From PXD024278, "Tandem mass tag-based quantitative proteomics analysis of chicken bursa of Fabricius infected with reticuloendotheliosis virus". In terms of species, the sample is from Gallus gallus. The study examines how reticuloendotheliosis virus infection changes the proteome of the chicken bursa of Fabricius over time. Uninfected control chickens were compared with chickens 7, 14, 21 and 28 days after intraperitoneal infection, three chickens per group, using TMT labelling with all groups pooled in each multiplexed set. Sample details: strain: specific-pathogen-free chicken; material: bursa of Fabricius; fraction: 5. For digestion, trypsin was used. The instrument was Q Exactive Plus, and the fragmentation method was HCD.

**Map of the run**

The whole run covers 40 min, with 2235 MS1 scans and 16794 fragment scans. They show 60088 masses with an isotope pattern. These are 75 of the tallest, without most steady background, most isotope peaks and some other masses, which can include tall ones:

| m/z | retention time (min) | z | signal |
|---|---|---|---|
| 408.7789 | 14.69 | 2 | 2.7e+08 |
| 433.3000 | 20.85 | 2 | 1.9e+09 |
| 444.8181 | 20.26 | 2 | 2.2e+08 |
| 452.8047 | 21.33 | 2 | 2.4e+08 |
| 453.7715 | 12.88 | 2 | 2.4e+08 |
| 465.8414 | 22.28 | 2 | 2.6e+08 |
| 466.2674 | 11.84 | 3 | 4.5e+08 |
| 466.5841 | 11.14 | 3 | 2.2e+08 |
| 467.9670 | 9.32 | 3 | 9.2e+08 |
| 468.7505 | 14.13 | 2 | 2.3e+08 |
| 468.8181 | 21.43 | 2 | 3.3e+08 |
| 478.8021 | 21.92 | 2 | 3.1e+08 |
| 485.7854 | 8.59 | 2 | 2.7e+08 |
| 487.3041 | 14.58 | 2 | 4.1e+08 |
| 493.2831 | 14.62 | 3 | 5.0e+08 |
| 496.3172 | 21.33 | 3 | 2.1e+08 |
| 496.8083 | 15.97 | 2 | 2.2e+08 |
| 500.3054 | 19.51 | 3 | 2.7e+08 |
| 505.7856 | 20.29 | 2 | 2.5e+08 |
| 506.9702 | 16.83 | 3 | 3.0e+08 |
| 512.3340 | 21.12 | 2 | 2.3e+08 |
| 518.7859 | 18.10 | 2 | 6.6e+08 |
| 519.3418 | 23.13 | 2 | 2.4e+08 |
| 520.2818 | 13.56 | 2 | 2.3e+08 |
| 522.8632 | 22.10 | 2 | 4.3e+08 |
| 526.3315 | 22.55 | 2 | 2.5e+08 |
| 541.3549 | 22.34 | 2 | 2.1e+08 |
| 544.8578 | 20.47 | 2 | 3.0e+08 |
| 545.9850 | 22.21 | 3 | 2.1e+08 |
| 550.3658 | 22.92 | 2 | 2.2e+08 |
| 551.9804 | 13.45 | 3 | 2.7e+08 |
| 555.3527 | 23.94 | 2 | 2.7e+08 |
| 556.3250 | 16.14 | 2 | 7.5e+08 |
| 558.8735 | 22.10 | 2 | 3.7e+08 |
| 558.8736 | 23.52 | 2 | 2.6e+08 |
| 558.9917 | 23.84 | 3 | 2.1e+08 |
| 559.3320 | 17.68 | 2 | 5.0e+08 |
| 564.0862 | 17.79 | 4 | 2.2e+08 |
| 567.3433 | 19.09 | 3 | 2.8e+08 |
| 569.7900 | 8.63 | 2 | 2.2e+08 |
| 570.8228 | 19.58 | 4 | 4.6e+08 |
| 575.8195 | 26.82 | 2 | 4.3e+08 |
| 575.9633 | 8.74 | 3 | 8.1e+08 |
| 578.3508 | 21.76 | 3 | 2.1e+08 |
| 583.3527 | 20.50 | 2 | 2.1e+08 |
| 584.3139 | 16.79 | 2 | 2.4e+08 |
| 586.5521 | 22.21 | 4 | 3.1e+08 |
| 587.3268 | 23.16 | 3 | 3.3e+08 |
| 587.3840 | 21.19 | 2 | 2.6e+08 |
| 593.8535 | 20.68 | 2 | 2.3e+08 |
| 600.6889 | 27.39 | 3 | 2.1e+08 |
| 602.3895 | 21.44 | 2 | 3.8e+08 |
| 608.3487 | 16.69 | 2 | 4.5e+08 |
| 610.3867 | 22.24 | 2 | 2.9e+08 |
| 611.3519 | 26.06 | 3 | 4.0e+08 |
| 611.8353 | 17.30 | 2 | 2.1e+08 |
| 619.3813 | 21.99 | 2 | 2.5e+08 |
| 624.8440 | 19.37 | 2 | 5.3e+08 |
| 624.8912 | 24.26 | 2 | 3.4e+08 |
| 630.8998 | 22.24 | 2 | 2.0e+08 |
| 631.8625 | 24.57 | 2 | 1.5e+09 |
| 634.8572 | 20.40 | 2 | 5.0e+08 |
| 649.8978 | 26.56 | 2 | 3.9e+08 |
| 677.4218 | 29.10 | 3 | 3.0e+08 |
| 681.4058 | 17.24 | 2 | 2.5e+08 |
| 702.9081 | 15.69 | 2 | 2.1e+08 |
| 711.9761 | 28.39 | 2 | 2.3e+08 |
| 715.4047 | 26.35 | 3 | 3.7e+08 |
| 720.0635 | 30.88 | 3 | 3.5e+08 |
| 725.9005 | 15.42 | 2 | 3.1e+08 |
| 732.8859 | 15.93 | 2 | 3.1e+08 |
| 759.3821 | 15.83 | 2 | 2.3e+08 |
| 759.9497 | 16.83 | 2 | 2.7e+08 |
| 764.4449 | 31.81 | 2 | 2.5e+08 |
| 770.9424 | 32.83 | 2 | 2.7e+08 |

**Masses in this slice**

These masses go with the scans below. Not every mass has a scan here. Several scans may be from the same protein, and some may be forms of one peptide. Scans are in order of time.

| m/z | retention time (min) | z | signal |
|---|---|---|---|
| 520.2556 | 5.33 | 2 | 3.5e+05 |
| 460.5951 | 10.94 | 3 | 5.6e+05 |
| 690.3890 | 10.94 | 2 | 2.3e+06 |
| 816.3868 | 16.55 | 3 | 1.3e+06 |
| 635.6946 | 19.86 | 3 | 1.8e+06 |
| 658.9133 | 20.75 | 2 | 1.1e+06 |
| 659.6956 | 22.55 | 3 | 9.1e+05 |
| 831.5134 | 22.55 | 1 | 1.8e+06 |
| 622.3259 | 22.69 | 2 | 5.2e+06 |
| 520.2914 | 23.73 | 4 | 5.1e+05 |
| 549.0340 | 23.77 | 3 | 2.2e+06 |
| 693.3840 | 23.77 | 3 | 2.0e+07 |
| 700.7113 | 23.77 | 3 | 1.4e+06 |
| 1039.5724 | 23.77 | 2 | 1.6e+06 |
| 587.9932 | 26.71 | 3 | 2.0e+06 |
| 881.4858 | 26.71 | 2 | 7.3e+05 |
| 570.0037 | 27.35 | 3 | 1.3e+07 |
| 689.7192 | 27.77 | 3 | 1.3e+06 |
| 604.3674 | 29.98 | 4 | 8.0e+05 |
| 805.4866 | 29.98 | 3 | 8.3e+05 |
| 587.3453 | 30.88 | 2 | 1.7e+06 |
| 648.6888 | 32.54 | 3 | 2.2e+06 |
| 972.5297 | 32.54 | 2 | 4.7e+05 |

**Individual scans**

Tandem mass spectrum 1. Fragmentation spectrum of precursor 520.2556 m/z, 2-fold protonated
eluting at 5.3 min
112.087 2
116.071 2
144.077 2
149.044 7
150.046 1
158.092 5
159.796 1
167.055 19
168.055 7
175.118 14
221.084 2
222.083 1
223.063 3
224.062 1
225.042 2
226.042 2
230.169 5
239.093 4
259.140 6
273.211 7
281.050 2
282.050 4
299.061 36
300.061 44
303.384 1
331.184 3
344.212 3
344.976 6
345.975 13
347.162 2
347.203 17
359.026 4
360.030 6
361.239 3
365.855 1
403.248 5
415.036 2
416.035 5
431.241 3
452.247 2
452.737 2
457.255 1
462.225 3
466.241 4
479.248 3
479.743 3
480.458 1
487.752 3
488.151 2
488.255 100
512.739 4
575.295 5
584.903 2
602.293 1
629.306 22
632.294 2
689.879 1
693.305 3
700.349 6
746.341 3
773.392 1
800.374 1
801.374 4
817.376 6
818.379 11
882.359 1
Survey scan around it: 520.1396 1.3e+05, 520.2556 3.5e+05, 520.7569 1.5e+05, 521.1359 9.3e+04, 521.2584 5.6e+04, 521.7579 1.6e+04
First choice: (tmt)-NSM(ox)DATR
ID confidence: 90%
Source protein: Vestigial like family member 4 (VGLL4, R4GG38)
Labelled peaks:
112.087,immonium R-NH3
158.092,y1-NH3+
175.118,y1+
230.169,whole tag
259.140,y2-NH3+
344.212,b1+
347.203,y3+
403.248,a2+
431.241,b2+
462.225,y4+
488.255,prec-CH4SO++
629.306,b4-CH4SO+
632.294,y6-CH4SO+
693.305,b4+
700.349,b5-CH4SO+

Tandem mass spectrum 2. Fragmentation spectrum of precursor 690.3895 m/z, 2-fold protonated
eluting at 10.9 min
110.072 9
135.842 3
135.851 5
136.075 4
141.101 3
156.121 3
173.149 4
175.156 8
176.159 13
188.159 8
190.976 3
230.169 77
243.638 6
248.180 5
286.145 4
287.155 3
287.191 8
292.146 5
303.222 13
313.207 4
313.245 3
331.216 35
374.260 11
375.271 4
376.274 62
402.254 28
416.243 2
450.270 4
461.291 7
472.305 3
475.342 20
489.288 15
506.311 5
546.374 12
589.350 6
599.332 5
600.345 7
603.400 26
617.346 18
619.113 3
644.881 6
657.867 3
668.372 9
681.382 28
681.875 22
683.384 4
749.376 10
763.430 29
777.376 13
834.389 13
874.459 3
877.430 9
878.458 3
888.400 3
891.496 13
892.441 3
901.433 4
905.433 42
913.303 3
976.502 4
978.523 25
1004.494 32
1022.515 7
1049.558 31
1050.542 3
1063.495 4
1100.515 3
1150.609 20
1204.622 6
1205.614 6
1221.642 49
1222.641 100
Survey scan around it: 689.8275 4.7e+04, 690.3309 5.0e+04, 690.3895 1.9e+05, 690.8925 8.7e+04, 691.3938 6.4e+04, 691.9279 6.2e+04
First choice: (tmt)-TASQC(cam)GAVK(tmt)
ID confidence: 99%
Source protein: Prosaposin (PSAP, O13035)
Labelled peaks:
230.169,whole tag
303.222,a1+
331.216,b1+
374.260,a2+
376.274,y1+
402.254,b2+
461.291,a3+
475.342,y2+
489.288,b3+
546.374,y3+
589.350,a4+
599.332,b4-H2O+
603.400,y4+
617.346,b4+
681.382,prec-H2O++
681.875,prec-NH3++
749.376,a5+
763.430,y5+
777.376,b5+
834.389,b6+
874.459,y6-NH3+
888.400,b7-NH3+
891.496,y6+
905.433,b7+
976.502,a8+
978.523,y7+
1004.494,b8+
1049.558,y8+

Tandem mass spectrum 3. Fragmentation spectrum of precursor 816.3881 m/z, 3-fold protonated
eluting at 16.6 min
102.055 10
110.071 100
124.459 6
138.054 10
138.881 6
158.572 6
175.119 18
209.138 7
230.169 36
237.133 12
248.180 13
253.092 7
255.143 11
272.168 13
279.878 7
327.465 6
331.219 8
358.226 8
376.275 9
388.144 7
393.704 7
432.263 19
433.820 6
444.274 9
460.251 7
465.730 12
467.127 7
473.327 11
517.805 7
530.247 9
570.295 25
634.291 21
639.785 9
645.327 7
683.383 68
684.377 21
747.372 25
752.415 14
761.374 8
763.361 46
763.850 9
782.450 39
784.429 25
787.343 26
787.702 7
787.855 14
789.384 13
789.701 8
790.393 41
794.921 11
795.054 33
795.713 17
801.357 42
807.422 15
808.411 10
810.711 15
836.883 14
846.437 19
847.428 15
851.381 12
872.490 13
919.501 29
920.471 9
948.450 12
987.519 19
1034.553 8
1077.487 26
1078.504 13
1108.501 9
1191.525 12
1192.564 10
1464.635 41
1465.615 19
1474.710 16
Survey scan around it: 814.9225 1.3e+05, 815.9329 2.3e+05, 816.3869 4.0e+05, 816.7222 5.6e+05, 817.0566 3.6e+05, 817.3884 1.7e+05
First choice: (tmt)-TTWGDGTENSADHVISM(ox)QPR
ID confidence: 99%
Source protein: Synaptosomal-associated protein (SNAP23, A0A8V0Z410)
Labelled peaks:
102.055,immonium E
110.071,immonium H
175.119,y1+
230.169,whole tag
255.143,y2-NH3+
272.168,y2+
331.219,b1+
388.144,NSAD internal
432.263,b2+
530.247,y4-NH3+
570.295,y5-CH4SO+
634.291,y5+
747.372,y6+
782.450,y7-CH4SO+
790.393,b5+
801.357,b13++
810.711,prec-NH3+++
846.437,y7+
847.428,b6+
919.501,y8-CH4SO+
948.450,b7+
1077.487,b8+
1191.525,b9+
1464.635,b12+

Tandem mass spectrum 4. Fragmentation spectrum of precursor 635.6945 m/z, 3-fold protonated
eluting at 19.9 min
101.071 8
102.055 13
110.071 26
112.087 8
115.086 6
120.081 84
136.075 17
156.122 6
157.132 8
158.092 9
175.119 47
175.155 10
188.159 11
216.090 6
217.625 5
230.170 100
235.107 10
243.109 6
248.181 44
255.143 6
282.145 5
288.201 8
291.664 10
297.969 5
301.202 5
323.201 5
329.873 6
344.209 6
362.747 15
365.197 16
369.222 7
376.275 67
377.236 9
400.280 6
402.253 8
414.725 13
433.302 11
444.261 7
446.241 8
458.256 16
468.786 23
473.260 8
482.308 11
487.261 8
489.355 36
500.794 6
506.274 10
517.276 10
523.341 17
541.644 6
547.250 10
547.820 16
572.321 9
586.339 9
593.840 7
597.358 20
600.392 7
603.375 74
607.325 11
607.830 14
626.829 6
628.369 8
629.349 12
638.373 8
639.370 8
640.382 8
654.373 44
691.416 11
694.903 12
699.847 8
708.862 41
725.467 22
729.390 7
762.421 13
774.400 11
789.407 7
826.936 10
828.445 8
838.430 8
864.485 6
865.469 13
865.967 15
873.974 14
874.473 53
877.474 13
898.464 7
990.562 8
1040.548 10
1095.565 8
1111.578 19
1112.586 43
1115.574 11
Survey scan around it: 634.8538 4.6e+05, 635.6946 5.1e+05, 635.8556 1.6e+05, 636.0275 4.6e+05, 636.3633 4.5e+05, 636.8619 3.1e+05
First choice: (tmt)-TADRIELGESDLK(tmt)
ID confidence: 99%
Source protein: Nuclear factor related to kappa-B-binding protein (NFRKB, A0A8V0ZSK7)
Labelled peaks:
102.055,immonium E
112.087,immonium R-NH3
230.170,whole tag
376.275,y1+
402.253,b2+
458.256,b6++
489.355,y2+
517.276,b3+
607.830,b9++
691.416,y4+
694.903,y10++
699.847,b11-H2O++
708.862,b11++
877.474,y6+
990.562,y7+

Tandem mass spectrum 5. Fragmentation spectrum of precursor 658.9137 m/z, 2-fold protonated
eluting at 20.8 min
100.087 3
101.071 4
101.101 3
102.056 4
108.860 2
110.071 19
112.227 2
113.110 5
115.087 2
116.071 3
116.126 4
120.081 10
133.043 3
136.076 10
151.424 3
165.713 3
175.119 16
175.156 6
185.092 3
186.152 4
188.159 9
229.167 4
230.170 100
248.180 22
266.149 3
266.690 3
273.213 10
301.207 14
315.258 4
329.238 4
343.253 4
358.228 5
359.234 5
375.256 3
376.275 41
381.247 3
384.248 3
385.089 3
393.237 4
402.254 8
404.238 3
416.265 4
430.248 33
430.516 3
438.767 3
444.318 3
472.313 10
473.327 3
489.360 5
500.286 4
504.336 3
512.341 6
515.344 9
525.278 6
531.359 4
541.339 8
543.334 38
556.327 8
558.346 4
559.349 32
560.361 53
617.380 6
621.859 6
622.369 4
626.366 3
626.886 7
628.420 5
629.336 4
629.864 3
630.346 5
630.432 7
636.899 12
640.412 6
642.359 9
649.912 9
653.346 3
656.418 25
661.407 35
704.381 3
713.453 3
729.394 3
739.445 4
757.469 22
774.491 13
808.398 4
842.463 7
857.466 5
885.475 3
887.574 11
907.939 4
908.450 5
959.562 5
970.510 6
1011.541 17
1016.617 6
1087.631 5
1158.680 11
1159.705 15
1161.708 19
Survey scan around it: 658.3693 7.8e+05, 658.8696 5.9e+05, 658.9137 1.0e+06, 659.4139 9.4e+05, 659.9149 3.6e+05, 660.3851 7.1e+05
First choice: (tmt)-AELITPSK(tmt)
ID confidence: 90%
Source protein: Peptidase inhibitor 16 (PI16, A0A8V1AB92)
Labelled peaks:
102.056,immonium E
230.170,whole tag
273.213,a1+
301.207,b1+
376.275,y1+
402.254,a2+
430.248,b2+
543.334,b3+
560.361,y3+
628.420,a4+
649.912,prec-H2O++
656.418,b4+
661.407,y4+
757.469,b5+
774.491,y5+
887.574,y6+
1016.617,y7+

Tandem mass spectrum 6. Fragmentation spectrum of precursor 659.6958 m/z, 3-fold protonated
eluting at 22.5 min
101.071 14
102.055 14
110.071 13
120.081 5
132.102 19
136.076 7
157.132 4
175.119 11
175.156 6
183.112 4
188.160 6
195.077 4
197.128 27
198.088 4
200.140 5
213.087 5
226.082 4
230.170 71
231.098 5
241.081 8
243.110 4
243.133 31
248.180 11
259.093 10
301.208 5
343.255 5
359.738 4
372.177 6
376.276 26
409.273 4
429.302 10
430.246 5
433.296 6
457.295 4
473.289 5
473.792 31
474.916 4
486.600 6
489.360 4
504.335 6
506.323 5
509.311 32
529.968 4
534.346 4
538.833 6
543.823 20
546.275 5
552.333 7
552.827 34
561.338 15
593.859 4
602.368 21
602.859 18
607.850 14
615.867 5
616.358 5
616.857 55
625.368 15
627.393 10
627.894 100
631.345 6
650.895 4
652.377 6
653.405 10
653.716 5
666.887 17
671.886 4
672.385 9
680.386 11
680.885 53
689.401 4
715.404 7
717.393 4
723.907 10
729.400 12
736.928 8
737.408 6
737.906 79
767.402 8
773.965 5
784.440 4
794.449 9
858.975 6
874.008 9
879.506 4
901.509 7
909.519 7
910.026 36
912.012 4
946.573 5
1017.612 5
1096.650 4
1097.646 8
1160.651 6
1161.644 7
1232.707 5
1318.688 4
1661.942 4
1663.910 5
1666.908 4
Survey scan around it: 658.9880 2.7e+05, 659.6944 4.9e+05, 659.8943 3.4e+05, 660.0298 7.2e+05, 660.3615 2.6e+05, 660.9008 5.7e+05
First choice: (tmt)-MK(tmt)VEASQQNIEEI
ID confidence: 99%
Source protein: B-cell CLL/lymphoma 7 protein family member A (BCL7A, A0A8V1A2R1)
Labelled peaks:
101.071,immonium Q
102.055,immonium E
132.102,y1+
230.170,whole tag
243.133,y2-H2O+
359.738,b2++
372.177,y3-H2O+
409.273,b3++
473.792,b4++
509.311,b5++
543.823,b6-H2O++
552.827,b6++
607.850,b7-H2O++
616.857,b7++
671.886,b8-H2O++
680.885,b8++
729.400,b9-NH3++
737.906,b9++
794.449,b10++
858.975,b11++
946.573,b4+
1017.612,b5+
1232.707,b7+

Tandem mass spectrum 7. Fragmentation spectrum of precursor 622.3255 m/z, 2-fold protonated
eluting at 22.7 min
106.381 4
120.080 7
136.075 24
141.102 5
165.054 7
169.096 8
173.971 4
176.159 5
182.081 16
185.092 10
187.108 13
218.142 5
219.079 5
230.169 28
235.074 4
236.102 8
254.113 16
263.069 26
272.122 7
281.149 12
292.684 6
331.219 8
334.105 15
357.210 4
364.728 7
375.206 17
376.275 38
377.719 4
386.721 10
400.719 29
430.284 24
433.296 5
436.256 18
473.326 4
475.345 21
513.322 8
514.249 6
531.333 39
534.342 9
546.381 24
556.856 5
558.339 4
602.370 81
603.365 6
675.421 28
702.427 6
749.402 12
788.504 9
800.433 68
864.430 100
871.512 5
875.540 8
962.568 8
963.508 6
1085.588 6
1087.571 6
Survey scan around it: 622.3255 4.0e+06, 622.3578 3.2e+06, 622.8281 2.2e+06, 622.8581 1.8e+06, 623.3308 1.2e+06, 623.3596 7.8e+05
First choice: (tmt)-TM(ox)DM(ox)AGK(tmt)
ID confidence: 30%
Source protein: Histone H2A (H2AFB2, F1NDD7), if the peptide is right
Labelled peaks:
230.169,whole tag
331.219,b1+
376.275,y1+
433.296,y2+

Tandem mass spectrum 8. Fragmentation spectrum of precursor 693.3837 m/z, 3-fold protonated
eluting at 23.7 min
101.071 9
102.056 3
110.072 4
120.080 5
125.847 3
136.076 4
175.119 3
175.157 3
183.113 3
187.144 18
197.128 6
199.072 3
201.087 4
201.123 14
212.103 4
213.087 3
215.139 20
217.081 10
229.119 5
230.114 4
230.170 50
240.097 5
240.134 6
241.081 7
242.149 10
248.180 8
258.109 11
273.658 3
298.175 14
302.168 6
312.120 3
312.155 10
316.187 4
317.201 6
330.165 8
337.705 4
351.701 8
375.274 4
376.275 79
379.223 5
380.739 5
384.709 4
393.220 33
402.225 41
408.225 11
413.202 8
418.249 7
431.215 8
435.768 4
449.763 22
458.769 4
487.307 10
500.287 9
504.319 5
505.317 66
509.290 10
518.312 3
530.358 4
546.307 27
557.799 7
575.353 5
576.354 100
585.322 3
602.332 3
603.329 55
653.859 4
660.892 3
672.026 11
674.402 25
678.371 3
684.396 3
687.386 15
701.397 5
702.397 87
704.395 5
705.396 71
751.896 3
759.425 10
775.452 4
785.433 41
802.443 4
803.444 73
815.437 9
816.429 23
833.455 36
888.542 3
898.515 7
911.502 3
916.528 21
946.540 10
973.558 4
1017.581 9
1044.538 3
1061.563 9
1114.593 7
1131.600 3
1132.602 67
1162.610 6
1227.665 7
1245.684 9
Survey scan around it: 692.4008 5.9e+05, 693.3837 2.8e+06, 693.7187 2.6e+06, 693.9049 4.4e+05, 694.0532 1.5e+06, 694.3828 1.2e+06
First choice: (tmt)-STQGVTLTDLQEAEK(tmt)
ID confidence: 99%
Source protein: Protein phosphatase 1 regulatory subunit 12A (PPP1R12A, Q90623)
Labelled peaks:
101.071,immonium Q
102.056,immonium E
183.113,VT-H2O internal
187.144,TL-CO internal
197.128,TL-H2O internal
199.072,TD-H2O internal
201.087,EA internal
201.123,VT internal
212.103,TQ-H2O internal
215.139,TL internal
217.081,TD internal
229.119,DL internal
230.114,TQ internal
230.170,whole tag
240.097,QE-H2O internal
242.149,LQ internal
258.109,QE internal
298.175,TLT-H2O internal
312.155,LTD-H2O internal
316.187,TLT internal
317.201,b1+
330.165,LTD internal
376.275,y1+
408.225,y5-H2O++
418.249,b2+
431.215,TLTD internal
487.307,y2-H2O+
505.317,y2+
518.312,a3+
546.307,b3+
576.354,y3+
585.322,b4-H2O+
603.329,b4+
674.402,a5+
687.386,prec-H2O+++
702.397,b5+
705.396,y4+
775.452,a6+
785.433,b6-H2O+
803.444,b6+
815.437,y5-H2O+
816.429,y5-NH3+
833.455,y5+
898.515,b7-H2O+
916.528,b7+
946.540,y6+
1017.581,b8+
1044.538,y7-NH3+
1061.563,y7+
1114.593,b9-H2O+
1132.602,b9+
1162.610,y8+
1227.665,b10-H2O+
1245.684,b10+

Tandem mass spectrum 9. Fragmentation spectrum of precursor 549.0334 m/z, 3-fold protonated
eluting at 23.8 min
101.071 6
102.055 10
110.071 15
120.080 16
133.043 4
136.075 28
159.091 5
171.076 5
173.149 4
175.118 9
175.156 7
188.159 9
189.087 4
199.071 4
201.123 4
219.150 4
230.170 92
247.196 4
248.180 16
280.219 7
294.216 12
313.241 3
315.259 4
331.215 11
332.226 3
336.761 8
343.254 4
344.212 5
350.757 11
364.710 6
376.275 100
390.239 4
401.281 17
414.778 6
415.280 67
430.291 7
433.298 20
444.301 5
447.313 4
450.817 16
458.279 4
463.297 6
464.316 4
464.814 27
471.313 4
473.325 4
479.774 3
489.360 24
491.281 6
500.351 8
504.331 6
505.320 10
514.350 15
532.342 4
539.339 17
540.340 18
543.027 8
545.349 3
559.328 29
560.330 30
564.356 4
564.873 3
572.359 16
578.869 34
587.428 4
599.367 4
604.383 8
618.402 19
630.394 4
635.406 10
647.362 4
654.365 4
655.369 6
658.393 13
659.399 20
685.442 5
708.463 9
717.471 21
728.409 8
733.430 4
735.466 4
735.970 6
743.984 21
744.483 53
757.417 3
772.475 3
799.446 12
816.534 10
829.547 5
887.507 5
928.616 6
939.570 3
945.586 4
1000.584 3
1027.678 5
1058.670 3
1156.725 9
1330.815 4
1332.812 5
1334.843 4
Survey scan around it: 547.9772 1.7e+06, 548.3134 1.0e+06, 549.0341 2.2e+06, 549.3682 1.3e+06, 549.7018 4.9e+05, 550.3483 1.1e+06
First choice: (tmt)-K(tmt)LEVVEIK(tmt)
ID confidence: 99%
Source protein: protein-tyrosine-phosphatase (PTPRM, A0A8V0X7T6)
Labelled peaks:
102.055,immonium E
230.170,whole tag
294.216,b1++
350.757,b2++
376.275,y1+
415.280,b3++
464.814,b4++
489.360,y2+
514.350,b5++
543.027,prec-H2O+++
578.869,b6++
587.428,b1+
618.402,y3+
635.406,b7++
717.471,y4+
816.534,y5+
829.547,b3+
928.616,b4+
945.586,y6+
1027.678,b5+
1058.670,y7+
1156.725,b6+

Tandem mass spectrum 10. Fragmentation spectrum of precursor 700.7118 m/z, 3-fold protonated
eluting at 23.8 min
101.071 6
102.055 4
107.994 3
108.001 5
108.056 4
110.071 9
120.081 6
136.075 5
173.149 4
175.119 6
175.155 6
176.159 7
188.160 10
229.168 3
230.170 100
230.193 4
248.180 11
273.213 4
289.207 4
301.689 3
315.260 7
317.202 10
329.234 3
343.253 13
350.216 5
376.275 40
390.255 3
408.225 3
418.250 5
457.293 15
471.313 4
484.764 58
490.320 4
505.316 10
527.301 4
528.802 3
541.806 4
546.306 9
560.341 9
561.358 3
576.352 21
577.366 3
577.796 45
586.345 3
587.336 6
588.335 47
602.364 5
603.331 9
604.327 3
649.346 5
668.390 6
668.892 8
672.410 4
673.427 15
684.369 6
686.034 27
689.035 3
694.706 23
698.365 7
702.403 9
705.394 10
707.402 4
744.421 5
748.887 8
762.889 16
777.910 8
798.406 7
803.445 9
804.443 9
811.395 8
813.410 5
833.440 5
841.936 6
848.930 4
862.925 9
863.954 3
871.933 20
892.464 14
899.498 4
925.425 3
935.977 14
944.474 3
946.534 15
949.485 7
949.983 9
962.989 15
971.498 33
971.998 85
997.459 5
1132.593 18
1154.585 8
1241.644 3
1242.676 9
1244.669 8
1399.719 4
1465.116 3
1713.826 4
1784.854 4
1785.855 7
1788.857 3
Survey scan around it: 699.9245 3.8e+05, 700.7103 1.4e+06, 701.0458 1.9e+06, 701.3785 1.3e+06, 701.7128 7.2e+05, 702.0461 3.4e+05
Relative to scan 8, the neutral mass is about 21.98 Da heavier. Shared peaks include that scan's b5+, b6+, y1+, y2+, y3+, y4+, y5+ and y6+. Shifted by that mass: scan 8's b9+ to 1154.585.
First choice: (tmt)-STQGVTLTDLQEAEK(tmt), carrying a sodium ion in place of a proton (+21.982 Da) at an undetermined site
ID confidence: 90%
Source protein: Protein phosphatase 1 regulatory subunit 12A (PPP1R12A, Q90623)
Labelled peaks:
101.071,immonium Q
102.055,immonium E
230.170,whole tag
289.207,a1+
317.202,b1+
376.275,y1+
390.255,a2+
408.225,y5-H2O++
418.250,b2+
505.316,y2+
546.306,b3+
576.352,y3+
603.331,b4+
649.346,y9++
694.706,prec-H2O+++
702.403,b5+
705.394,y4+
777.910,y12++
803.445,b6+
833.440,y5+
841.936,y13++
892.464,y14++
899.498,b7-NH3+
946.534,y6+
1154.585,b9+

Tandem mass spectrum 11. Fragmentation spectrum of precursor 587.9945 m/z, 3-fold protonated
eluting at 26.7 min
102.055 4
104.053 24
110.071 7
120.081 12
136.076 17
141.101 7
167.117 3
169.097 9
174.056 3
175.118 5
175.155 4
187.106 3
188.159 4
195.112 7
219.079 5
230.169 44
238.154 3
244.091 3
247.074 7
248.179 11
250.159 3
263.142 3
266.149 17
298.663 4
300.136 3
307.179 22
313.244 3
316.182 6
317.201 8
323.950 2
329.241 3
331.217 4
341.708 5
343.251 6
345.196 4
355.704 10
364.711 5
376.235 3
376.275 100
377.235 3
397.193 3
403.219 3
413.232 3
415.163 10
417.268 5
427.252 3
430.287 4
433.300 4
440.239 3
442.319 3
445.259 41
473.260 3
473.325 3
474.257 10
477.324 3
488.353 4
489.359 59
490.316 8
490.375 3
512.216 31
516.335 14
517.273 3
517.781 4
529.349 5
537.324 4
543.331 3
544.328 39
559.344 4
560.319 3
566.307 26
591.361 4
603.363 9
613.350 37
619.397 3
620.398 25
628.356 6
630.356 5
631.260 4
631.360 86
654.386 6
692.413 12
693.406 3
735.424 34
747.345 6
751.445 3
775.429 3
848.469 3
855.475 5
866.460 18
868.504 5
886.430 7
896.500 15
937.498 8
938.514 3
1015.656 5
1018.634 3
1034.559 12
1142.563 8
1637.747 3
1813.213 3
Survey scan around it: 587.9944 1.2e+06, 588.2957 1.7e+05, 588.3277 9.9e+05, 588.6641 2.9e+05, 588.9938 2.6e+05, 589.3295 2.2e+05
First choice: (tmt)-SQVSPPAMDMLK(tmt)
ID confidence: 99%
Source protein: Peptidase inhibitor 16 (PI16, A0A8V1AB92)
Labelled peaks:
104.053,immonium M
141.101,PA-CO internal
167.117,PP-CO internal
169.097,PA internal
187.106,VS internal
195.112,PP internal
219.079,MD-CO internal
230.169,whole tag
247.074,MD internal
266.149,PPA internal
300.136,PAM internal
317.201,b1+
376.275,y1+
415.163,PAMD internal
417.268,a2+
427.252,b2-H2O+
445.259,b2+
489.359,y2+
512.216,PPAMD internal
516.335,a3+
517.781,y7++
544.328,b3+
566.307,y8++
603.363,a4+
613.350,b4-H2O+
620.398,y3+
631.360,b4+
735.424,y4+
866.460,y5+
868.504,a7+
896.500,b7+
937.498,y6+
1034.559,y7+
1142.563,b9+

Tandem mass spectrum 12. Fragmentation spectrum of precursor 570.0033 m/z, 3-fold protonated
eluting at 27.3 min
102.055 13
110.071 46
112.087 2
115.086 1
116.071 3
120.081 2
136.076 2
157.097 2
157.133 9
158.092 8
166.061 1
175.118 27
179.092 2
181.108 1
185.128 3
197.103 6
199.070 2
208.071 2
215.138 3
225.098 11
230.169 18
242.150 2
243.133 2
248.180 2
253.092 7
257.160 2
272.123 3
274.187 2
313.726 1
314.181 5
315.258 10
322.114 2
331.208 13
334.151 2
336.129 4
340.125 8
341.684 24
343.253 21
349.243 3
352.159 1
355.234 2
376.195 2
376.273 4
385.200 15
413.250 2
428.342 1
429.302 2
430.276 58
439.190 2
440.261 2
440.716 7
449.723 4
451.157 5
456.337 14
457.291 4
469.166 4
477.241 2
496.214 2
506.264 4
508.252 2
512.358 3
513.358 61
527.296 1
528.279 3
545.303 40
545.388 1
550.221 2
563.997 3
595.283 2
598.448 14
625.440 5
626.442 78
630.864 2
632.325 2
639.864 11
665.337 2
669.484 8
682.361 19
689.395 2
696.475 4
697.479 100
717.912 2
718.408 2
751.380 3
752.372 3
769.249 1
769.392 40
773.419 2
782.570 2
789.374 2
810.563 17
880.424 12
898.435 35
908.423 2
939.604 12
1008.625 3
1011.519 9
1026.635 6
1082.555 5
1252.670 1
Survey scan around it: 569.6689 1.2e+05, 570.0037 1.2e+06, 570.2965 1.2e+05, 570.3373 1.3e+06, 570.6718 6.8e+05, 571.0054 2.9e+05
First choice: (tmt)-ILGLAIESHDVGVR
ID confidence: 99%
Source protein: Synaptosomal-associated protein (SNAP23, A0A8V0Z410)
Labelled peaks:
102.055,immonium E
110.071,immonium H
112.087,immonium R-NH3
157.097,VG internal
157.133,LA-CO internal
158.092,y1-NH3+
175.118,y1+
185.128,LA internal
197.103,SH-CO internal
215.138,IE-CO internal
225.098,SH internal
230.169,whole tag
242.150,GLA internal
243.133,IE internal
253.092,HD internal
257.160,y2-NH3+
272.123,DVG internal
274.187,y2+
314.181,y3-NH3+
315.258,a1+
322.114,SHD-H2O internal
331.208,y3+
340.125,SHD internal
341.684,y6++
343.253,b1+
352.159,HDV internal
355.234,LGLA internal
376.195,y7-H2O++
385.200,y7++
413.250,y4-NH3+
428.342,a2+
430.276,y4+
439.190,SHDV internal
440.716,y8-H2O++
449.723,y8++
456.337,b2+
469.166,ESHD internal
506.264,y9++
513.358,b3+
527.296,y5-H2O+
528.279,y5-NH3+
545.303,y5+
563.997,prec-H2O+++
598.448,a4+
626.442,b4+
630.864,b10-H2O++
639.864,b10++
665.337,y6-NH3+
669.484,a5+
682.361,y6+
689.395,b11++
697.479,b5+
717.912,b12++
718.408,b12++ M+1
751.380,y7-H2O+
752.372,y7-NH3+
769.392,y7+
782.570,a6+
810.563,b6+
880.424,y8-H2O+
898.435,y8+
939.604,b7+
1008.625,b8-H2O+
1011.519,y9+
1026.635,b8+
1082.555,y10+
1252.670,y12+

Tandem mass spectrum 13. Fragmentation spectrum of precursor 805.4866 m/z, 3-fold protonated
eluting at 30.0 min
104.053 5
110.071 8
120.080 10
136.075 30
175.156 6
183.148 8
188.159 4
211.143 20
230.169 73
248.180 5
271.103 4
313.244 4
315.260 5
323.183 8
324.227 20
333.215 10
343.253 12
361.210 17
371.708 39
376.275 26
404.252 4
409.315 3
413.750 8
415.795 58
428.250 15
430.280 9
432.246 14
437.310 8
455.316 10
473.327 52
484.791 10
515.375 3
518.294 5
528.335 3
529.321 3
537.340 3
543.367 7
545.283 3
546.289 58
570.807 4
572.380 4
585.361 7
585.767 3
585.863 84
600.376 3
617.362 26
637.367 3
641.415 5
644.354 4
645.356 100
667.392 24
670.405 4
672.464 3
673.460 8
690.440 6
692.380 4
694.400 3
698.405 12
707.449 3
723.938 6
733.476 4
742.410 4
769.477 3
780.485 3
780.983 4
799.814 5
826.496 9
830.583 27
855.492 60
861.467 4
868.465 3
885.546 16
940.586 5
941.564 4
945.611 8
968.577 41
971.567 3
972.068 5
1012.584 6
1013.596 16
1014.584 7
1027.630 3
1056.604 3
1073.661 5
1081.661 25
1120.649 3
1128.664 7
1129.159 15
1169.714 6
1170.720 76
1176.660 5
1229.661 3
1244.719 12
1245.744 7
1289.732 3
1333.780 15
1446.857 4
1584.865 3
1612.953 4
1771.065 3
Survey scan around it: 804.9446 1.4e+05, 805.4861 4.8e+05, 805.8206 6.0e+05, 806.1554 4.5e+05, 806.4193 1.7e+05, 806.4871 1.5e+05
First choice: (tmt)-MANVPLLLYPQDK(tmt)PK(tmt)
ID confidence: 99%
Source protein: Prosaposin (PSAP, O13035)
Labelled peaks:
104.053,immonium M
136.075,immonium Y
183.148,PL-CO internal
211.143,PL internal
230.169,whole tag
324.227,PLL internal
333.215,a1+
361.210,b1+
376.275,y1+
404.252,a2+
415.795,y3++
432.246,b2+
437.310,PLLL internal
455.316,y2-H2O+
473.327,y2+
518.294,a3+
528.335,y5-H2O++
537.340,y5++
546.289,b3+
585.863,y6++
600.376,PLLLY internal
617.362,a4+
645.356,b4+
667.392,y7++
698.405,PQDK(tmt) internal
723.938,y8++
742.410,b5+
780.485,y9++
780.983,y9++ M+1
799.814,prec-NH3+++
830.583,y3+
855.492,b6+
885.546,y11++
940.586,a7+
945.611,y4+
968.577,b7+
971.567,b13++
972.068,b13++ M+1
1027.630,y14++
1073.661,y5+
1081.661,b8+
1170.720,y6+
1244.719,b9+
1333.780,y7+
1446.857,y8+
1584.865,b12+

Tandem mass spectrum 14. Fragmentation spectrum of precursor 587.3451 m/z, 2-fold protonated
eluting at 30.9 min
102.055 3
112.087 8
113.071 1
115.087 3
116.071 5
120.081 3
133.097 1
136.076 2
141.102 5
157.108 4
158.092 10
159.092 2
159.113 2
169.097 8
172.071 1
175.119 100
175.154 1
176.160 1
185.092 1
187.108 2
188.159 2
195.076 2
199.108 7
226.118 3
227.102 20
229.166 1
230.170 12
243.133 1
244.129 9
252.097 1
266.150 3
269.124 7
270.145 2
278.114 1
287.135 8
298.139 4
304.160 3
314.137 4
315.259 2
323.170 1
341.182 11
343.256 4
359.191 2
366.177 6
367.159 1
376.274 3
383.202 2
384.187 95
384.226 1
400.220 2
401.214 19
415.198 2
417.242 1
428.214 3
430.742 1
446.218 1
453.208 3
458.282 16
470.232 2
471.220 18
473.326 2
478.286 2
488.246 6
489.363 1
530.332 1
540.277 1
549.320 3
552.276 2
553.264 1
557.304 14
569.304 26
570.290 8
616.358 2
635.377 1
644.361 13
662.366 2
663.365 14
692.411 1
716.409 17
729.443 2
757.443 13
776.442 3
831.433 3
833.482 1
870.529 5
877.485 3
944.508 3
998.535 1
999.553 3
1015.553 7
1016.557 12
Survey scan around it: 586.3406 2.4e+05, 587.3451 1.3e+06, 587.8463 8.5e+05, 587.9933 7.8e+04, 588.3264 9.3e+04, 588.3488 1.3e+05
First choice: (tmt)-LDWLIER
ID confidence: 99%
Source protein: SH3KBP1 binding protein 1 (A0A8V0Y0A2)
Labelled peaks:
102.055,immonium E
112.087,immonium R-NH3
157.108,y1-H2O+
158.092,y1-NH3+
159.092,immonium W
175.119,y1+
230.170,whole tag
287.135,y2-NH3+
304.160,y2+
315.259,a1+
343.256,b1+
400.220,y3-NH3+
415.198,DWL internal
417.242,y3+
458.282,b2+
530.332,y4+
616.358,a3+
644.361,b3+
716.409,y5+
757.443,b4+
831.433,y6+
870.529,b5+

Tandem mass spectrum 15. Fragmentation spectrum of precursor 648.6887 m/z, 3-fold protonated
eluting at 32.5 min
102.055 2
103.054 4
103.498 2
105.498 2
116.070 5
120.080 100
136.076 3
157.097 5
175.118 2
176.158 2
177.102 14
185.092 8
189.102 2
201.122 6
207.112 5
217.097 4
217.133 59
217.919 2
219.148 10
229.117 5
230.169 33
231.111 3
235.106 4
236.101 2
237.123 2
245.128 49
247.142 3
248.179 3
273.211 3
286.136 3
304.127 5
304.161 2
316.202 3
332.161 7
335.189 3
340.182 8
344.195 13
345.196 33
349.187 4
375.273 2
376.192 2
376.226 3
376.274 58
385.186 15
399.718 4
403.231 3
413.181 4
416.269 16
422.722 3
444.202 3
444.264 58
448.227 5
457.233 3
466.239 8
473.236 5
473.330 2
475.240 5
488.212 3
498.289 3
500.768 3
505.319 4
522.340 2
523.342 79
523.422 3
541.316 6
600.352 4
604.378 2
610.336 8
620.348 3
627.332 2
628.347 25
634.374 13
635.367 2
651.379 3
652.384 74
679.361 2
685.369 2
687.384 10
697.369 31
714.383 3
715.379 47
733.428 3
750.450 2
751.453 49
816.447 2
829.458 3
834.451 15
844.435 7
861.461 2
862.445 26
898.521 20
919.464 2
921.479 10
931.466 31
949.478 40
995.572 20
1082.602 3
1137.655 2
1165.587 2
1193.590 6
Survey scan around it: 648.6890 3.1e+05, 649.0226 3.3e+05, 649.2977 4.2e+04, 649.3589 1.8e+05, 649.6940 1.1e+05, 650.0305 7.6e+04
First choice: (tmt)-DVPSSFSPFVEFK(tmt)
ID confidence: 99%
Source protein: Nuclear factor related to kappa-B-binding protein (NFRKB, A0A8V0ZSK7)
Labelled peaks:
102.055,immonium E
120.080,immonium F
157.097,PS-CO internal
185.092,PS internal
201.122,VE-CO internal
207.112,SF-CO internal
217.097,SF-H2O internal
217.133,PF-CO internal
219.148,FV-CO internal
229.117,VE internal
230.169,whole tag
235.106,SF internal
245.128,PF internal
247.142,FV internal
332.161,FSP internal
344.195,PFV internal
345.196,b1+
376.226,y4++
376.274,y1+
416.269,a2+
444.264,b2+
473.236,PFVE internal
498.289,y6++
523.342,y2+
541.316,b3+
600.352,a4+
610.336,b4-H2O+
628.347,b4+
634.374,y3-H2O+
652.384,y3+
687.384,a5+
697.369,b5-H2O+
715.379,b5+
751.453,y4+
834.451,a6+
844.435,b6-H2O+
862.445,b6+
898.521,y5+
921.479,a7+
931.466,b7-H2O+
949.478,b7+
995.572,y6+
1082.602,y7+
1193.590,b9+

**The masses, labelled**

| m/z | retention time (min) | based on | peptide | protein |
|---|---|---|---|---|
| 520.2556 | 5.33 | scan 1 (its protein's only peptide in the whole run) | (tmt)-NSM(ox)DATR | VGLL4 (rests on one peptide) |
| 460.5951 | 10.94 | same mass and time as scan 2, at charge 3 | (tmt)-TASQC(cam)GAVK(tmt) | PSAP |
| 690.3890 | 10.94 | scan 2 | (tmt)-TASQC(cam)GAVK(tmt) | PSAP |
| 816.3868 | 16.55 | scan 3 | (tmt)-TTWGDGTENSADHVISM(ox)QPR | SNAP23 |
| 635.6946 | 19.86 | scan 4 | (tmt)-TADRIELGESDLK(tmt) | NFRKB |
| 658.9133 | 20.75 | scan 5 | (tmt)-AELITPSK(tmt) | PI16 |
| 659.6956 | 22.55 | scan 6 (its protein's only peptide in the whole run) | (tmt)-MK(tmt)VEASQQNIEEI | BCL7A (rests on one peptide) |
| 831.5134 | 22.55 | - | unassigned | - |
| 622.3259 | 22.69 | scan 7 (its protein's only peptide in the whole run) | (tmt)-TM(ox)DM(ox)AGK(tmt) (only a guess) | H2AFB2, if the peptide is right (rests on one peptide) |
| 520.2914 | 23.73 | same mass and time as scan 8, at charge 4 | (tmt)-STQGVTLTDLQEAEK(tmt) | PPP1R12A |
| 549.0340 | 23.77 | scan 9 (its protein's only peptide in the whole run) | (tmt)-K(tmt)LEVVEIK(tmt) | PTPRM (rests on one peptide) |
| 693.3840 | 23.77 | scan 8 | (tmt)-STQGVTLTDLQEAEK(tmt) | PPP1R12A |
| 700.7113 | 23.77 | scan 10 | (tmt)-STQGVTLTDLQEAEK(tmt) with a sodium ion in place of a proton (+21.982 Da) (unlocalised) | PPP1R12A |
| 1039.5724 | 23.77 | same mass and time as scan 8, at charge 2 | (tmt)-STQGVTLTDLQEAEK(tmt) | PPP1R12A |
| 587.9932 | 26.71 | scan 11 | (tmt)-SQVSPPAMDMLK(tmt) | PI16 |
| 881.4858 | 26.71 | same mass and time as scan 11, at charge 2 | (tmt)-SQVSPPAMDMLK(tmt) | PI16 |
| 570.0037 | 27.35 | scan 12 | (tmt)-ILGLAIESHDVGVR | SNAP23 |
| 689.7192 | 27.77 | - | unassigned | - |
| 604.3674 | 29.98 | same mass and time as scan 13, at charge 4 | (tmt)-MANVPLLLYPQDK(tmt)PK(tmt) | PSAP |
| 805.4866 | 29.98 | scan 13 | (tmt)-MANVPLLLYPQDK(tmt)PK(tmt) | PSAP |
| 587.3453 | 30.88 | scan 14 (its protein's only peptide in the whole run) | (tmt)-LDWLIER | SH3KBP1 binding protein 1 (A0A8V0Y0A2) (rests on one peptide) |
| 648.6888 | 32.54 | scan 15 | (tmt)-DVPSSFSPFVEFK(tmt) | NFRKB |
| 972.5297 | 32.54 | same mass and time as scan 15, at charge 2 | (tmt)-DVPSSFSPFVEFK(tmt) | NFRKB |

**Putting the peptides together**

- Scans 2 and 13: 2 peptides of Prosaposin (PSAP, O13035). These scans cover residues 39-47 and 173-187 of its 518 residues.
- Scans 3 and 12: 2 peptides of Synaptosomal-associated protein (SNAP23, A0A8V0Z410). These scans cover residues 27-40 and 101-120 of its 230 residues.
- Scans 4 and 15: 2 peptides of Nuclear factor related to kappa-B-binding protein (NFRKB, A0A8V0ZSK7). These scans cover residues 246-258 and 440-452 of its 1308 residues.
- Scans 5 and 11: 2 peptides of Peptidase inhibitor 16 (PI16, A0A8V1AB92). These scans cover residues 75-86 and 652-659 of its 738 residues.